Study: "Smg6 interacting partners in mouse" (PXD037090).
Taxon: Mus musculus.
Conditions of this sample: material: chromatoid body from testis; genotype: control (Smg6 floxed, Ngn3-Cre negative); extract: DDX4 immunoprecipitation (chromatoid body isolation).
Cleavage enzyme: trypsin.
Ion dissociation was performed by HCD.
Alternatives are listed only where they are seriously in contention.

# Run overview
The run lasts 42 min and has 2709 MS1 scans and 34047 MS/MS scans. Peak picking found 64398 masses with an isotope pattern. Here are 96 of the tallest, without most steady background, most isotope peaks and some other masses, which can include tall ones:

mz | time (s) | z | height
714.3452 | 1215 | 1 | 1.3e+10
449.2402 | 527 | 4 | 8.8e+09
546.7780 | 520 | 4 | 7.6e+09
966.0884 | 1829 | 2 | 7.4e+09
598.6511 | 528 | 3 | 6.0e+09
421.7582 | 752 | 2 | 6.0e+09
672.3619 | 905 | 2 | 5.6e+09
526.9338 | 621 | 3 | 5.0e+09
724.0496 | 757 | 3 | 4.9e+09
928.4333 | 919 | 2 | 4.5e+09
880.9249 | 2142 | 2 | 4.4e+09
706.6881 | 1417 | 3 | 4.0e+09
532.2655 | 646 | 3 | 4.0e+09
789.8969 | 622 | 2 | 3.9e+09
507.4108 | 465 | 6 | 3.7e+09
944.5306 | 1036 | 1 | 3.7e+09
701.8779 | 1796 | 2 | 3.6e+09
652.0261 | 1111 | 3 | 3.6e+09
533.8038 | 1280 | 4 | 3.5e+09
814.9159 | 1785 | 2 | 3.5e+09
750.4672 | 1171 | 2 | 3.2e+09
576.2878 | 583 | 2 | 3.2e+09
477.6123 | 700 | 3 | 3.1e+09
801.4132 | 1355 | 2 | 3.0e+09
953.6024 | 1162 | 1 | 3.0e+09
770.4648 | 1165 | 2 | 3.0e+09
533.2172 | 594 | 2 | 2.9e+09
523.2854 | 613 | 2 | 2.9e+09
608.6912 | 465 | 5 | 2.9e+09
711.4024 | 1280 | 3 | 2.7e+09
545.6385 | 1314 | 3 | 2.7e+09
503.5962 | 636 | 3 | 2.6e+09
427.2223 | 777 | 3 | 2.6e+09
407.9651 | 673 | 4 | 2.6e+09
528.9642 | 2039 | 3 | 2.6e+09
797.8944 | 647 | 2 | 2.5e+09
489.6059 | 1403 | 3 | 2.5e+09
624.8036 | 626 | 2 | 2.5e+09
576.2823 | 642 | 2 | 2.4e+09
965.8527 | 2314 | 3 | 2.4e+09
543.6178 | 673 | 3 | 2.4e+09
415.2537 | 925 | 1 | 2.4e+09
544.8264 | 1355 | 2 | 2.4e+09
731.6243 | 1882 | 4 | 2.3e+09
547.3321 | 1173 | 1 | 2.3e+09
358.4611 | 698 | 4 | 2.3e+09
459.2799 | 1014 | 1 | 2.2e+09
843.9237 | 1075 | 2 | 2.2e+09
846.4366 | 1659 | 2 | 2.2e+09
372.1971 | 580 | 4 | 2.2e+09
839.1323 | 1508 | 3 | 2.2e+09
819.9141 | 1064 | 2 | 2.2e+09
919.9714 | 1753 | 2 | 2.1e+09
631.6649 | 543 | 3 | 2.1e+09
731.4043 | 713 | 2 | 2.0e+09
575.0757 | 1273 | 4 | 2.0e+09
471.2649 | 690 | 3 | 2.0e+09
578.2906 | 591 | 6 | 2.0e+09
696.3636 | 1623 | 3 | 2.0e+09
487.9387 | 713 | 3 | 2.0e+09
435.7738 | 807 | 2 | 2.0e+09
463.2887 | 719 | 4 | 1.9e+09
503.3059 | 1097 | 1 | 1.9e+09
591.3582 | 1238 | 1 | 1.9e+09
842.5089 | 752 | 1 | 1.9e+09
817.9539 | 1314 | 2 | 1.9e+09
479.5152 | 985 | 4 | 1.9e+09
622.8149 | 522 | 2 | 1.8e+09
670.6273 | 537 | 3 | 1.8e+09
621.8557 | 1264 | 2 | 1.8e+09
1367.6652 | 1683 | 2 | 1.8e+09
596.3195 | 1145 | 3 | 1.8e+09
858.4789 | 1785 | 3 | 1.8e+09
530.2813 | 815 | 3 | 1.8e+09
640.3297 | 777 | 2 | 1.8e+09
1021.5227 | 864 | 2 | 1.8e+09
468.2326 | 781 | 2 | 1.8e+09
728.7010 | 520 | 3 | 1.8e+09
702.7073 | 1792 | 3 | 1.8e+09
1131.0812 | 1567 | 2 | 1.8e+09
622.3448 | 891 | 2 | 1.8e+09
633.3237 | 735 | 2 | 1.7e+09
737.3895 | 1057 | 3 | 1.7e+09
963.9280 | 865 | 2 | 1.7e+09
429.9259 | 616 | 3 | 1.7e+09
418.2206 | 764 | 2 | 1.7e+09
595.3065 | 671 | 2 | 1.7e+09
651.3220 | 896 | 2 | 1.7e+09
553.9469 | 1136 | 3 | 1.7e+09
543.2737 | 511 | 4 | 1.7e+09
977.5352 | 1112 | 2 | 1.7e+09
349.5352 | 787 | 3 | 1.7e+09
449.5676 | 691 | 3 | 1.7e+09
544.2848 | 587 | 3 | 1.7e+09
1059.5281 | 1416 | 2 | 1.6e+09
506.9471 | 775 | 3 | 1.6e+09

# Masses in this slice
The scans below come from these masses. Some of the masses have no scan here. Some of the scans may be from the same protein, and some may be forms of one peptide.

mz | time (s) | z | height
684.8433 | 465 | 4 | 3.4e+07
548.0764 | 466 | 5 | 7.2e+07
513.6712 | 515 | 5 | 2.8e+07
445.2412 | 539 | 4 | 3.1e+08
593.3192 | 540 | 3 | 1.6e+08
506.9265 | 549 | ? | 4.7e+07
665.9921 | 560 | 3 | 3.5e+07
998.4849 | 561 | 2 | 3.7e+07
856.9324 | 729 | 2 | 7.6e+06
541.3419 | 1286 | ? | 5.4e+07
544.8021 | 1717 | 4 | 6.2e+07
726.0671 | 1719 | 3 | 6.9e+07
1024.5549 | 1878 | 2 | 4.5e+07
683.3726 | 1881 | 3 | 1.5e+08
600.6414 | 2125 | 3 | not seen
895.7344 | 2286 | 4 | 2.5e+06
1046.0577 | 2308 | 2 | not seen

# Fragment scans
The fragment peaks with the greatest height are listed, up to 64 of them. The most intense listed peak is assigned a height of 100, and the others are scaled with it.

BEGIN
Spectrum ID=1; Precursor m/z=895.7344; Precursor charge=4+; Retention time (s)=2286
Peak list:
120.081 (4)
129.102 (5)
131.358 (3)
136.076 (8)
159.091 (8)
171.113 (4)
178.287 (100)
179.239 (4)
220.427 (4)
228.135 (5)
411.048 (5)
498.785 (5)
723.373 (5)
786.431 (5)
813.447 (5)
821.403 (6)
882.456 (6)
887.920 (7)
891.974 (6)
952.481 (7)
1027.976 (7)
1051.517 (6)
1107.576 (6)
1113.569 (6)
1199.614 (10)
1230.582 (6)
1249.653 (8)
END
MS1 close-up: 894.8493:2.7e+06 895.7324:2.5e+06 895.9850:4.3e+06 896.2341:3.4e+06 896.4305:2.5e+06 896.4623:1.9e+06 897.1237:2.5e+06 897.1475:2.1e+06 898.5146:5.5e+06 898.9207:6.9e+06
Match: unidentified

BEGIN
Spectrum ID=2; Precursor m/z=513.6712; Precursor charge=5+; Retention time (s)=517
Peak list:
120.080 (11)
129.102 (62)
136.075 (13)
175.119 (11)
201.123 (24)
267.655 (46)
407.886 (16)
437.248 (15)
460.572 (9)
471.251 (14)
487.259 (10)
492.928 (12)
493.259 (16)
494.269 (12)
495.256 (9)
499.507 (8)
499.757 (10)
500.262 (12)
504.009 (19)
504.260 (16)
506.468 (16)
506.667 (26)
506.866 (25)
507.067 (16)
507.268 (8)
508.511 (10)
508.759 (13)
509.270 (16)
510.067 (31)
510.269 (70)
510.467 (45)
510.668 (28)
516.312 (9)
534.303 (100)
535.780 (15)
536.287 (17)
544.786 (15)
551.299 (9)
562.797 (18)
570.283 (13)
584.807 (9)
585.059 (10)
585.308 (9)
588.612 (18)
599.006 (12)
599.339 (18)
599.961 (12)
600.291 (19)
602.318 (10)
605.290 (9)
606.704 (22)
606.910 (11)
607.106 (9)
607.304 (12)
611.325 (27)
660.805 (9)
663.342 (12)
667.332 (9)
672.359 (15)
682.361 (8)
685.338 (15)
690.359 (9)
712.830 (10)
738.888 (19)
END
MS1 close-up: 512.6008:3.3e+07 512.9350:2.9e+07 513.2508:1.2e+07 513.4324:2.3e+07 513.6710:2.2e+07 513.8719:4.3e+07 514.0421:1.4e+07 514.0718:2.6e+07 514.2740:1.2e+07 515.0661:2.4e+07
Match: EVYRHFGKAPGTPHSHTKPYVR (prob. 0.90)
Protein: Large ribosomal subunit protein eL18 (Rpl18, P35980)
Peak identities: 120.080 = imm. F; 136.075 = imm. Y; 175.119 = y1; 201.123 = a2; 267.655 = y4^2; 407.886 = y10^3; 437.248 = y3; 460.572 = y12^3; 492.928 = y13^3; 493.259 = y13^3 isotope; 494.269 = y8^2; 500.262 = b8-H2O^2; 509.270 = b8^2; 510.067 = parent-H2O^5; 510.269 = parent-NH3^5; 510.467 = parent-NH3^5 isotope; 510.668 = parent-NH3^5 2nd isotope; 534.303 = y4; 535.780 = b9-H2O^2; 536.287 = b9-H2O^2 isotope; 544.786 = b9^2; 562.797 = y9^2; 584.807 = b10-NH3^2; 585.308 = b10-NH3^2 isotope; 602.318 = y10-H2O^2; 611.325 = y10^2; 663.342 = b12-H2O^2; 667.332 = b5-H2O; 685.338 = b5; 690.359 = y12^2; 738.888 = y13^2

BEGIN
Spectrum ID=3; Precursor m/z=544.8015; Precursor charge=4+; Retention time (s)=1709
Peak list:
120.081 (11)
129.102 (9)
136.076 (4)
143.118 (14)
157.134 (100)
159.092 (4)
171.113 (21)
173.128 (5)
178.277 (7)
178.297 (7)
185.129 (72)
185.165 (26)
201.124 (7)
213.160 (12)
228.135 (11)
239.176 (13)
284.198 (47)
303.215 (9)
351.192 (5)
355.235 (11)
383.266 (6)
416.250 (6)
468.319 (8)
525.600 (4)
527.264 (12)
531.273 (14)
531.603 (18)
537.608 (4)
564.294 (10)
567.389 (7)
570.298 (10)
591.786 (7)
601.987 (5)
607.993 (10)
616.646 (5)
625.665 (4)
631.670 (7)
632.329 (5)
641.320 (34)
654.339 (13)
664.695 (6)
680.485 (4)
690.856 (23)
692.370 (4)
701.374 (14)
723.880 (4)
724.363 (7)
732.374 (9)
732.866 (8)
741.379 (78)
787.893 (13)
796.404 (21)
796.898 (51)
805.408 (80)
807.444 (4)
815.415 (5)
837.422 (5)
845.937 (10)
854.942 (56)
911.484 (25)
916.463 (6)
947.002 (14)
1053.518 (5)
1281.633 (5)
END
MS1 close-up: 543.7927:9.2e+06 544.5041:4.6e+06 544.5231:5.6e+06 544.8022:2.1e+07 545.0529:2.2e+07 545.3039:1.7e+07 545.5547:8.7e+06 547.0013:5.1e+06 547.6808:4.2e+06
Match: ALVALVQTVVEHTNPWDRK (prob. 0.99)
Protein: Tudor domain-containing protein 7 (Tdrd7, Q8K1H1)
Peak identities: 129.102 = y1-H2O; 143.118 = internal-VA-CO; 157.134 = a2; 159.092 = imm. W; 171.113 = internal-VA; 173.128 = internal-TV-CO; 185.129 = b2; 185.165 = internal-LV-CO; 201.124 = internal-TV; 213.160 = internal-LV; 228.135 = internal-VQ; 284.198 = b3; 303.215 = y2; 351.192 = y5^2; 355.235 = b4; 383.266 = internal-VALV; 468.319 = b5; 527.264 = y8^2; 567.389 = b6; 570.298 = y14^3; 591.786 = y9^2; 607.993 = y15^3; 631.670 = y16^3; 641.320 = y10^2; 664.695 = y17^3; 690.856 = y11^2; 701.374 = y5; 732.374 = y12-H2O^2; 732.866 = y12-NH3^2; 741.379 = y12^2; 796.404 = y13-H2O^2; 796.898 = y13-NH3^2; 805.408 = y13^2; 815.415 = y6; 845.937 = y14-H2O^2; 854.942 = y14^2; 911.484 = y15^2; 916.463 = y7; 947.002 = y16^2; 1053.518 = y8; 1281.633 = y10

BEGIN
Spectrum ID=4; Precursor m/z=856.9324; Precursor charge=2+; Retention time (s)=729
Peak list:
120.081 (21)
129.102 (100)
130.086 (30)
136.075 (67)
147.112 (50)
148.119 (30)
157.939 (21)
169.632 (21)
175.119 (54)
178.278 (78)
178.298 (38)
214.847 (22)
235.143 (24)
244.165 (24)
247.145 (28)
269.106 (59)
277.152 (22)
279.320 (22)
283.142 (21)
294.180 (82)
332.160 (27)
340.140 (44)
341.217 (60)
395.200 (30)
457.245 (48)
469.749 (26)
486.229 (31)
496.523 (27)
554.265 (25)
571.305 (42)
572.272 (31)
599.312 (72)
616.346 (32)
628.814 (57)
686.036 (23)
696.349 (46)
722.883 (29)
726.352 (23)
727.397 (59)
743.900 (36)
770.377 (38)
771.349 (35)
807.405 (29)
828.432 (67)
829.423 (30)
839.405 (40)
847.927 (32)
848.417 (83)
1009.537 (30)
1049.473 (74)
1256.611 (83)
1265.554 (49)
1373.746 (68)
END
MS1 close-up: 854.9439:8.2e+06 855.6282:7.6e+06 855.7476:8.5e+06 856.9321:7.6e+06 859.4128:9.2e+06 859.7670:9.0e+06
Match: RAEELKTQANDYFK (prob. 0.99)
Protein: Serine/threonine-protein phosphatase 5 (Ppp5c, Q60676)
Peak identities: 120.081 = imm. F; 129.102 = y1-H2O; 130.086 = y1-NH3; 136.075 = imm. Y; 147.112 = y1; 277.152 = y2-NH3; 294.180 = y2; 457.245 = y3; 469.749 = b8-H2O^2; 486.229 = b4; 554.265 = y4-H2O; 571.305 = b10^2; 572.272 = y4; 599.312 = b5; 628.814 = b11^2; 727.397 = b6; 770.377 = y13-NH3^2; 847.927 = parent-H2O^2; 848.417 = parent-NH3^2; 1009.537 = b9-H2O; 1256.611 = b11

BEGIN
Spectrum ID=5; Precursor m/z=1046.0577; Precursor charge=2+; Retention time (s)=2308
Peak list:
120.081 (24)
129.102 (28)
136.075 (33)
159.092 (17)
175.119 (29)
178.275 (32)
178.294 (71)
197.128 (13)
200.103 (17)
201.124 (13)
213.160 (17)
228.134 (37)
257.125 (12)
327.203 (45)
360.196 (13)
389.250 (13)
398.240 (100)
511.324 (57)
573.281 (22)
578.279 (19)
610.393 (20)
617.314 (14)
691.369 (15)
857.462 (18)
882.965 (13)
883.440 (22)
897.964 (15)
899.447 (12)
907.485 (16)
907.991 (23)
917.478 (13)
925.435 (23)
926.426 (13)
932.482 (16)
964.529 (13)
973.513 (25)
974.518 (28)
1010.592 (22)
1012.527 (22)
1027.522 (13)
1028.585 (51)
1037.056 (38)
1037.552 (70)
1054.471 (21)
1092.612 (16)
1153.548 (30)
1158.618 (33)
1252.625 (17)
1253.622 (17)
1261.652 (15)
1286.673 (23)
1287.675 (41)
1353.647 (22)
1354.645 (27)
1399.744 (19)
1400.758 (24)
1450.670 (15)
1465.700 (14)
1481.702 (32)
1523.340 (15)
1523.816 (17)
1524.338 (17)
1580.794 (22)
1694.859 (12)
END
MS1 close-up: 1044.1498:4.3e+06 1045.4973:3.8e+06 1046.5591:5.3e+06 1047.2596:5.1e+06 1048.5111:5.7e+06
Match: (+43.01)-ALVALVQTVVEHTNPWDR (prob. 0.90)
Protein: Tudor domain-containing protein 7 (Tdrd7, Q8K1H1)
Peak identities: 159.092 = imm. W; 175.119 = y1; 201.124 = internal-TV; 213.160 = internal-LV; 228.134 = b2; 327.203 = b3; 398.240 = b4; 511.324 = b5; 573.281 = y4; 610.393 = b6; 882.965 = y15^2; 925.435 = y7; 932.482 = y16^2; 1037.056 = parent-H2O^2; 1037.552 = parent-NH3^2; 1054.471 = y8; 1153.548 = y9; 1252.625 = y10; 1253.622 = y10 isotope; 1353.647 = y11; 1354.645 = y11 isotope; 1481.702 = y12; 1580.794 = y13

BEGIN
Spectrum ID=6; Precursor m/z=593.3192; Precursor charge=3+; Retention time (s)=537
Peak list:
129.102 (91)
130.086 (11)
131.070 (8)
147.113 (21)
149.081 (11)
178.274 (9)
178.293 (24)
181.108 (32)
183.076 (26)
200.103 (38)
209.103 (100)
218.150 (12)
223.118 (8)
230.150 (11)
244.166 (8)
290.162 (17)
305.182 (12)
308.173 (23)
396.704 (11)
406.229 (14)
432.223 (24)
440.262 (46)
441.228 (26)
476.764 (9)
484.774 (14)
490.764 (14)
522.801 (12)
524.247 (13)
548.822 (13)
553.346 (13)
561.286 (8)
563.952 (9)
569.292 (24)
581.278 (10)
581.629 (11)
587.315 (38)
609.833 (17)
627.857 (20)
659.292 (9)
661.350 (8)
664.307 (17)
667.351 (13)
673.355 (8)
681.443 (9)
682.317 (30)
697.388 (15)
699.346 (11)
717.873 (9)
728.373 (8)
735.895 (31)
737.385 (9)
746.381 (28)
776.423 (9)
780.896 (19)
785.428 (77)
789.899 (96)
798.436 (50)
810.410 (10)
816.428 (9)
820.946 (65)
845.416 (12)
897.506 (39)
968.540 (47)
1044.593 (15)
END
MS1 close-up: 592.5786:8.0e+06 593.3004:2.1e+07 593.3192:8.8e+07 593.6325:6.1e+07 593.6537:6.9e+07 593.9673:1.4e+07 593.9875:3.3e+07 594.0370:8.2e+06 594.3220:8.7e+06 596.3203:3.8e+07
Match: HAVSEGTKAVTKYTSAK (prob. 0.99)
Protein: Histone H2B type 1-K (H2bc12, Q8CGP1) (or a close relative)
Peak identities: 129.102 = y1-H2O; 130.086 = y1-NH3; 147.113 = y1; 181.108 = a2; 209.103 = b2; 218.150 = y2; 230.150 = internal-TK; 290.162 = b3-H2O; 305.182 = y3; 308.173 = b3; 396.704 = b8-H2O^2; 406.229 = y4; 432.223 = b9-H2O^2; 441.228 = b9^2; 484.774 = y9^2; 490.764 = b10^2; 524.247 = b5; 548.822 = y10^2; 569.292 = y5; 587.315 = parent-H2O^3; 627.857 = y12^2; 664.307 = b7-H2O; 682.317 = b7; 697.388 = y6; 735.895 = y14^2; 737.385 = b14^2; 776.423 = y15-H2O^2; 785.428 = y15^2; 798.436 = y7; 810.410 = b8; 816.428 = b16^2; 820.946 = y16^2; 897.506 = y8; 968.540 = y9
Probable co-eluting peptide: AQSGTDSSPEHKIPAPR (3+, m/z 593.30): 200.103 = b2; 440.262 = y4; 553.346 = y5; 681.443 = y6; 1044.593 = y9

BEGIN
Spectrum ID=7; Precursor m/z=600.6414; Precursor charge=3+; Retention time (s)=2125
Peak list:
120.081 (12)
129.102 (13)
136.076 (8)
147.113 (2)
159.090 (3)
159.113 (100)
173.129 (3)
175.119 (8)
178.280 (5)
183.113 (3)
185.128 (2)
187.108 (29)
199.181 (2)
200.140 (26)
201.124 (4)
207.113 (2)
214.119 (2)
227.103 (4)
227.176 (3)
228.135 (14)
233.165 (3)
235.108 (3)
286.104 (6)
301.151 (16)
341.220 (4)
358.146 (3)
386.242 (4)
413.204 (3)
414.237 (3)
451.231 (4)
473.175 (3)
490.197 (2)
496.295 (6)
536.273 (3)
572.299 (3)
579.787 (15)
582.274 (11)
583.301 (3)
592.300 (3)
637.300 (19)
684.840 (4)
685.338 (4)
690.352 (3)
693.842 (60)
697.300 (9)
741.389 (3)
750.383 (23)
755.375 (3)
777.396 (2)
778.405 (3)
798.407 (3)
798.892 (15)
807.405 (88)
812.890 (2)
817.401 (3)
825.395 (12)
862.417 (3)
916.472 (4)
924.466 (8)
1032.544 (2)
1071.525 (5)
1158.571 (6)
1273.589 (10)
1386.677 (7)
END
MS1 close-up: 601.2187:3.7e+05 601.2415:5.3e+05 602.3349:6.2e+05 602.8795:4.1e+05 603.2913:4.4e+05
Match: SVNILDSFVKDMFER (prob. 0.90)
Protein: H2B.W histone 2 (H2bw2, Q9DAB5)
Peak identities: 120.081 = imm. F; 159.113 = a2; 175.119 = y1; 187.108 = b2; 199.181 = internal-IL-CO; 200.140 = internal-NI-CO; 207.113 = internal-SF-CO; 214.119 = internal-VN; 227.176 = internal-IL; 228.135 = internal-NI; 235.108 = internal-SF; 301.151 = b3; 341.220 = internal-NIL; 386.242 = a4; 413.204 = y6^2; 414.237 = b4; 451.231 = y3; 536.273 = y8^2; 579.787 = y9^2; 582.274 = y4; 637.300 = y10^2; 684.840 = y11-H2O^2; 685.338 = y11-NH3^2; 693.842 = y11^2; 697.300 = y5; 741.389 = y12-H2O^2; 750.383 = y12^2; 798.407 = y13-H2O^2; 798.892 = y13-NH3^2; 807.405 = y13^2; 825.395 = y6; 924.466 = y7; 1071.525 = y8; 1158.571 = y9; 1273.589 = y10; 1386.677 = y11

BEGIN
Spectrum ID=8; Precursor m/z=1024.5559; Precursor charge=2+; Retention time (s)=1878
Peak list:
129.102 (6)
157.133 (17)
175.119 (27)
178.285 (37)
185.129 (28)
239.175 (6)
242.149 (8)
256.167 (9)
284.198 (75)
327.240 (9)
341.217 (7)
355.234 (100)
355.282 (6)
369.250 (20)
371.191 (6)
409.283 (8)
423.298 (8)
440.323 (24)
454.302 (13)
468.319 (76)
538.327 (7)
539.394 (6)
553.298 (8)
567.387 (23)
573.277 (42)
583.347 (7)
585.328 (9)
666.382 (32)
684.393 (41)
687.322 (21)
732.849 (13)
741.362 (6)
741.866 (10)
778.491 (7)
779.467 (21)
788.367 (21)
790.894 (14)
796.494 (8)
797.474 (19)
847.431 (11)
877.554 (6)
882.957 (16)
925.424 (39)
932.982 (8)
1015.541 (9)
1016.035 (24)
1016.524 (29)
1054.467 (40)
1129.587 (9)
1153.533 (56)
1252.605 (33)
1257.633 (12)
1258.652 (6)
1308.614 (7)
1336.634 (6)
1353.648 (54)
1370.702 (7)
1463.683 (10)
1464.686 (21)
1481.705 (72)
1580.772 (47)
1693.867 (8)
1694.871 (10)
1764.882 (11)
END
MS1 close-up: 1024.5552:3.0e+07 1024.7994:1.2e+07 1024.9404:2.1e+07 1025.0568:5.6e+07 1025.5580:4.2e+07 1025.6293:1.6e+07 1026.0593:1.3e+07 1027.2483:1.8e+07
Relative to scan 5, the neutral mass is about 43.00 Da lighter. The peaks in common include scan 5's y7, y8, y9, y10, y11, y12, y13 and y15^2. Shifted by that mass: scan 5's b2 to 185.129, b3 to 284.198, b4 to 355.234, b5 to 468.319, b6 to 567.387.
Match: ALVALVQTVVEHTNPWDR (prob. 0.90)
Protein: Tudor domain-containing protein 7 (Tdrd7, Q8K1H1)
Peak identities: 157.133 = a2; 175.119 = y1; 185.129 = b2; 284.198 = b3; 327.240 = a4; 341.217 = internal-LVQ; 355.234 = b4; 440.323 = a5; 468.319 = b5; 539.394 = a6; 567.387 = b6; 573.277 = y4; 687.322 = y5; 732.849 = y12-NH3^2; 741.362 = y12^2; 741.866 = y12^2 isotope; 778.491 = b8-H2O; 779.467 = b8-NH3; 788.367 = y6; 790.894 = y13^2; 796.494 = b8; 847.431 = y14^2; 877.554 = b9-H2O; 882.957 = y15^2; 925.424 = y7; 1015.541 = parent-H2O^2; 1016.035 = parent-NH3^2; 1054.467 = y8; 1153.533 = y9; 1252.605 = y10; 1336.634 = y11-NH3; 1353.648 = y11; 1463.683 = y12-H2O; 1464.686 = y12-NH3; 1481.705 = y12; 1580.772 = y13; 1693.867 = y14; 1694.871 = y14 isotope; 1764.882 = y15

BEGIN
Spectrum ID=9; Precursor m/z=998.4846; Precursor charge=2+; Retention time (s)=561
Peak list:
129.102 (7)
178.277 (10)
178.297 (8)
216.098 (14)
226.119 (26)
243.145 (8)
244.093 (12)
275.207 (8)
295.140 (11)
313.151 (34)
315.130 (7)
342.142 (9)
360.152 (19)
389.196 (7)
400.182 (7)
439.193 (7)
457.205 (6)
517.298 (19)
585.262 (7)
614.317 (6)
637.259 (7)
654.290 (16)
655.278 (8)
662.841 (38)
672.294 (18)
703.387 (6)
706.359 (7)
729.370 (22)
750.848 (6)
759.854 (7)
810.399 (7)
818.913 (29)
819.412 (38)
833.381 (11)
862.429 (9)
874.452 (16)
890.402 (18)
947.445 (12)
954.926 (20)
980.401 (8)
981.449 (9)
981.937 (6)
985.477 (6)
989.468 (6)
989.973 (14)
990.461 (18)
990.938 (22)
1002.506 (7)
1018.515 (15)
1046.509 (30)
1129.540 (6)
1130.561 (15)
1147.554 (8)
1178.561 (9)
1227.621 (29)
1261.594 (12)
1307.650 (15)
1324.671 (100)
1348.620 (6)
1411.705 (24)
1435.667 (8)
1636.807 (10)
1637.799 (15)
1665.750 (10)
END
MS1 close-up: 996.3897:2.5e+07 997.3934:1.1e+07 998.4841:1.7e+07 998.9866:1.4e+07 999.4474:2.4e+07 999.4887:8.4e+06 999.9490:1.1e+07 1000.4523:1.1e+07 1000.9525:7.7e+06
Match: GSQSPQSPPGAQGNWNQKK (prob. 0.99)
Protein: Sperm mitochondrial-associated cysteine-rich protein (Smcp, P15265)
Peak identities: 129.102 = y1-H2O; 216.098 = internal-SQ; 226.119 = internal-PQ; 275.207 = y2; 295.140 = internal-QSP-H2O; 313.151 = internal-QSP; 342.142 = b4-H2O; 360.152 = b4; 400.182 = internal-SQSP; 439.193 = b5-H2O; 457.205 = b5; 585.262 = b6; 614.317 = y11^2; 654.290 = b7-H2O; 662.841 = y12^2; 672.294 = b7; 703.387 = y5; 706.359 = y13^2; 810.399 = y15-NH3^2; 818.913 = y15^2; 819.412 = y15^2 isotope; 862.429 = y16^2; 874.452 = y7; 985.477 = y8-NH3; 989.973 = parent-NH3^2; 1002.506 = y8; 1130.561 = y10; 1227.621 = y11; 1307.650 = y12-NH3; 1324.671 = y12; 1411.705 = y13; 1636.807 = y15; 1637.799 = y15 isotope

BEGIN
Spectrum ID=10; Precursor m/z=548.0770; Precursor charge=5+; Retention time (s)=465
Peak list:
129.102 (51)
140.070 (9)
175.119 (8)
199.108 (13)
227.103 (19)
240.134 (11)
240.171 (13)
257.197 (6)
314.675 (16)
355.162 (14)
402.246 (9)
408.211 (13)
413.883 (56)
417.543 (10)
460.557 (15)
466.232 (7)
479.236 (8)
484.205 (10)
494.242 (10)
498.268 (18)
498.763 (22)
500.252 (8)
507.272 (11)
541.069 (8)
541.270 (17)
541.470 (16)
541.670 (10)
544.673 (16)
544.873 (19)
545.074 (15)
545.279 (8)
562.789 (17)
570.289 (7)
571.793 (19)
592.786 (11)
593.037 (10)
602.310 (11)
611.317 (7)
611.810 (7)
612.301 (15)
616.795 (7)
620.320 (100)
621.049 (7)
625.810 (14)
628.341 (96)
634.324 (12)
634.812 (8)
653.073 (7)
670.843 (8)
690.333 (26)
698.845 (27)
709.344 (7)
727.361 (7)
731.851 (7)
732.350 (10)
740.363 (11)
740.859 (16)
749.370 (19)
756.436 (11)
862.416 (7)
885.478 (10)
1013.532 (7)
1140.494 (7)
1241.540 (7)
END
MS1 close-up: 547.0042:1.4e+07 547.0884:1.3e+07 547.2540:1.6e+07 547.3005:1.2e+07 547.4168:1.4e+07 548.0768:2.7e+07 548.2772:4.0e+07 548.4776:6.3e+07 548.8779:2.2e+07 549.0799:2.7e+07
Match: KKPEQENREQETPEQEKPEVQR (prob. 0.99)
Protein: H2B.W histone 2 (H2bw2, Q9DAB5)
Peak identities: 129.102 = b2^2; 175.119 = y1; 199.108 = internal-TP; 227.103 = internal-PE; 240.171 = b2-NH3; 257.197 = b2; 314.675 = y5^2; 355.162 = internal-PEQ; 402.246 = y3; 413.883 = y10^3; 466.232 = b11^3; 484.205 = internal-PEQE; 498.268 = y8-H2O^2; 498.763 = y8-NH3^2; 507.272 = y8^2; 544.673 = parent-NH3^5; 544.873 = parent-NH3^5 isotope; 545.074 = parent-NH3^5 2nd isotope; 545.279 = parent-NH3^5 3rd isotope; 562.789 = y9-H2O^2; 570.289 = b9^2; 571.793 = y9^2; 611.317 = y5-NH3; 611.810 = y10-NH3^2; 612.301 = internal-PEQEK; 620.320 = y10^2; 625.810 = b10-NH3^2; 628.341 = y5; 634.324 = b10^2; 670.843 = y11^2; 690.333 = b11-NH3^2; 698.845 = b11^2; 709.344 = y17^3; 740.363 = b12-H2O^2; 740.859 = b12-NH3^2; 749.370 = b12^2; 756.436 = y6; 862.416 = b14^2; 885.478 = y7; 1013.532 = y8

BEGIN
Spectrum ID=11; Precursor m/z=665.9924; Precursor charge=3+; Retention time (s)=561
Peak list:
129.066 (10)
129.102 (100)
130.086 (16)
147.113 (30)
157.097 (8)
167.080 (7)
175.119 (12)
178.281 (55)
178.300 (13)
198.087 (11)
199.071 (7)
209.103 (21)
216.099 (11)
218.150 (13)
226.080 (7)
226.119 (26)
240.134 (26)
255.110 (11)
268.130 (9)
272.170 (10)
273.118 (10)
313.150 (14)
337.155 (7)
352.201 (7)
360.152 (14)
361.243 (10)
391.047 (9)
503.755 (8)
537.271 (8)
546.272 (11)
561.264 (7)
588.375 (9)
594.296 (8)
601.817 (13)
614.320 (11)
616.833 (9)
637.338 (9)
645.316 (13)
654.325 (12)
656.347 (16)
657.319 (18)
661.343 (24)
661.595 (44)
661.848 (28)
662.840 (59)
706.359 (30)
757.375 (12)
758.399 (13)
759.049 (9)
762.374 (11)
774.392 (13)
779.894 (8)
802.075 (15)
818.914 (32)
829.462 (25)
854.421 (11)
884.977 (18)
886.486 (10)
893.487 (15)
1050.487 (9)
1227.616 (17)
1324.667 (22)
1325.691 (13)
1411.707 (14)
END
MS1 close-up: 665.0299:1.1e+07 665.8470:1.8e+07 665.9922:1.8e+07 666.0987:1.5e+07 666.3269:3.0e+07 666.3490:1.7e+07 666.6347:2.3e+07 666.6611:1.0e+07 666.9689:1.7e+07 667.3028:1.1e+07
The same neutral mass as scan 9, at another charge and at about the same time. Recurring here: that scan's b4, y11, y11^2, y12, y12^2, y13, y13^2 and y15^2.
Match: GSQSPQSPPGAQGNWNQKK (prob. 0.90)
Protein: Sperm mitochondrial-associated cysteine-rich protein (Smcp, P15265)
Peak identities: 129.102 = y1-H2O; 130.086 = y1-NH3; 147.113 = y1; 226.119 = internal-PGA; 255.110 = b3-H2O; 273.118 = b3; 313.150 = internal-QSP; 352.201 = y5^2; 360.152 = b4; 537.271 = y9^2; 614.320 = y11^2; 654.325 = y12-NH3^2; 662.840 = y12^2; 706.359 = y13^2; 818.914 = y15^2; 1227.616 = y11; 1324.667 = y12; 1411.707 = y13

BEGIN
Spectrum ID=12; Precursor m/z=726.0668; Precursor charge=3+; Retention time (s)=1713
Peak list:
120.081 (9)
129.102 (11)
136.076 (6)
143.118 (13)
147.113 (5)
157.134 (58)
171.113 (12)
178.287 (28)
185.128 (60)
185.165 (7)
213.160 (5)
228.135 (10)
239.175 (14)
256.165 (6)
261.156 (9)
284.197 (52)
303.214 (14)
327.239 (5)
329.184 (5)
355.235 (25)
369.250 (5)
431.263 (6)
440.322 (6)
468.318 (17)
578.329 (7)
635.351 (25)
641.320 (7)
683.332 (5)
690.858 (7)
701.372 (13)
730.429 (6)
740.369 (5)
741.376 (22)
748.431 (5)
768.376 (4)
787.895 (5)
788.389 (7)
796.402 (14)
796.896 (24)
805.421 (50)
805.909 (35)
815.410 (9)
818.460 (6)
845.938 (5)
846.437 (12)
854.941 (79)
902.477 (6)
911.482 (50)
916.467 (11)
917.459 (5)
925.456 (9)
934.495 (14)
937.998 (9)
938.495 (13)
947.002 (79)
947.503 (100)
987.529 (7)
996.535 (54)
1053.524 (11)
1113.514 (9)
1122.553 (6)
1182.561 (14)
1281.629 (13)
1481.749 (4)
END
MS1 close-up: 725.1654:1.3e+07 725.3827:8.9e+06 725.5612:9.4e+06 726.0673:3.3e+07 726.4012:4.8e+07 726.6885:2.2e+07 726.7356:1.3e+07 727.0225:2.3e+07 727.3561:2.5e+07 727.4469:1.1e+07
Same neutral mass as scan 3, at another charge and at about the same time. The peaks in common include that scan's y8, y10, y10^2, y11^2, y12^2, y14^2, y15^2 and y16^2.
Match: ALVALVQTVVEHTNPWDRK (prob. 0.99)
Protein: Tudor domain-containing protein 7 (Tdrd7, Q8K1H1)
Peak identities: 129.102 = y1-H2O; 147.113 = y1; 157.134 = a2; 185.128 = b2; 185.165 = internal-LV-CO; 213.160 = internal-LV; 284.197 = b3; 303.214 = y2; 327.239 = a4; 329.184 = internal-VQT; 355.235 = b4; 440.322 = a5; 468.318 = b5; 641.320 = y10^2; 690.858 = y11^2; 701.372 = y5; 741.376 = y12^2; 796.402 = y13-H2O^2; 796.896 = y13-NH3^2; 815.410 = y6; 845.938 = y14-H2O^2; 846.437 = y14-NH3^2; 854.941 = y14^2; 902.477 = y15-H2O^2; 911.482 = y15^2; 916.467 = y7; 937.998 = y16-H2O^2; 938.495 = y16-NH3^2; 947.002 = y16^2; 947.503 = y16^2 isotope; 987.529 = y17-H2O^2; 996.535 = y17^2; 1053.524 = y8; 1182.561 = y9; 1281.629 = y10; 1481.749 = y12
Probable co-eluting peptide: GIGMGNLGPAGMGMEGIGFGINK (3+, m/z 726.69): 171.113 = b2; 228.135 = b3; 261.156 = y2; 431.263 = y4; 578.329 = y5; 635.351 = y6; 748.431 = y7; 925.456 = b11; 934.495 = y9; 1113.514 = b13

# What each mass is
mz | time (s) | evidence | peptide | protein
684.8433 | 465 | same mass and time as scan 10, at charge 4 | KKPEQENREQETPEQEKPEVQR | H2bw2
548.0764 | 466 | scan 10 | KKPEQENREQETPEQEKPEVQR | H2bw2
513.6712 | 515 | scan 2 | EVYRHFGKAPGTPHSHTKPYVR | Rpl18
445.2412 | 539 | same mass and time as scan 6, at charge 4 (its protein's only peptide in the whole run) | HAVSEGTKAVTKYTSAK | H2bc12 (or a close relative) (rests on one peptide)
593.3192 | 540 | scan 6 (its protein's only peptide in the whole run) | HAVSEGTKAVTKYTSAK | H2bc12 (or a close relative) (rests on one peptide)
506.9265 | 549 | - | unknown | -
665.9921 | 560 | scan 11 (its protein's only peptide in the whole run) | GSQSPQSPPGAQGNWNQKK | Smcp (rests on one peptide)
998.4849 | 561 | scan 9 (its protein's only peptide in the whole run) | GSQSPQSPPGAQGNWNQKK | Smcp (rests on one peptide)
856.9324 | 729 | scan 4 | RAEELKTQANDYFK | Ppp5c
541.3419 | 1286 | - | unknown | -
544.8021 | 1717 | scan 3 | ALVALVQTVVEHTNPWDRK | Tdrd7
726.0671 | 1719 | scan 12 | ALVALVQTVVEHTNPWDRK | Tdrd7
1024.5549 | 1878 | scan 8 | ALVALVQTVVEHTNPWDR | Tdrd7
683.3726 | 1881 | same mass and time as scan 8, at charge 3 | ALVALVQTVVEHTNPWDR | Tdrd7
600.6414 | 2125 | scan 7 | SVNILDSFVKDMFER | H2bw2
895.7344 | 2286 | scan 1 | unknown | -
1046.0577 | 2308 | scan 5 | (+43.01)-ALVALVQTVVEHTNPWDR | Tdrd7

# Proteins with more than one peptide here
- Scans 3, 5, 8 and 12: 2 peptides of Tudor domain-containing protein 7 (Tdrd7, Q8K1H1). These scans cover residues 1036-1054 of its 1086 residues.
- Scans 7 and 10: 2 peptides of H2B.W histone 2 (H2bw2, Q9DAB5). These scans cover residues 90-111 and 157-171 of its 224 residues.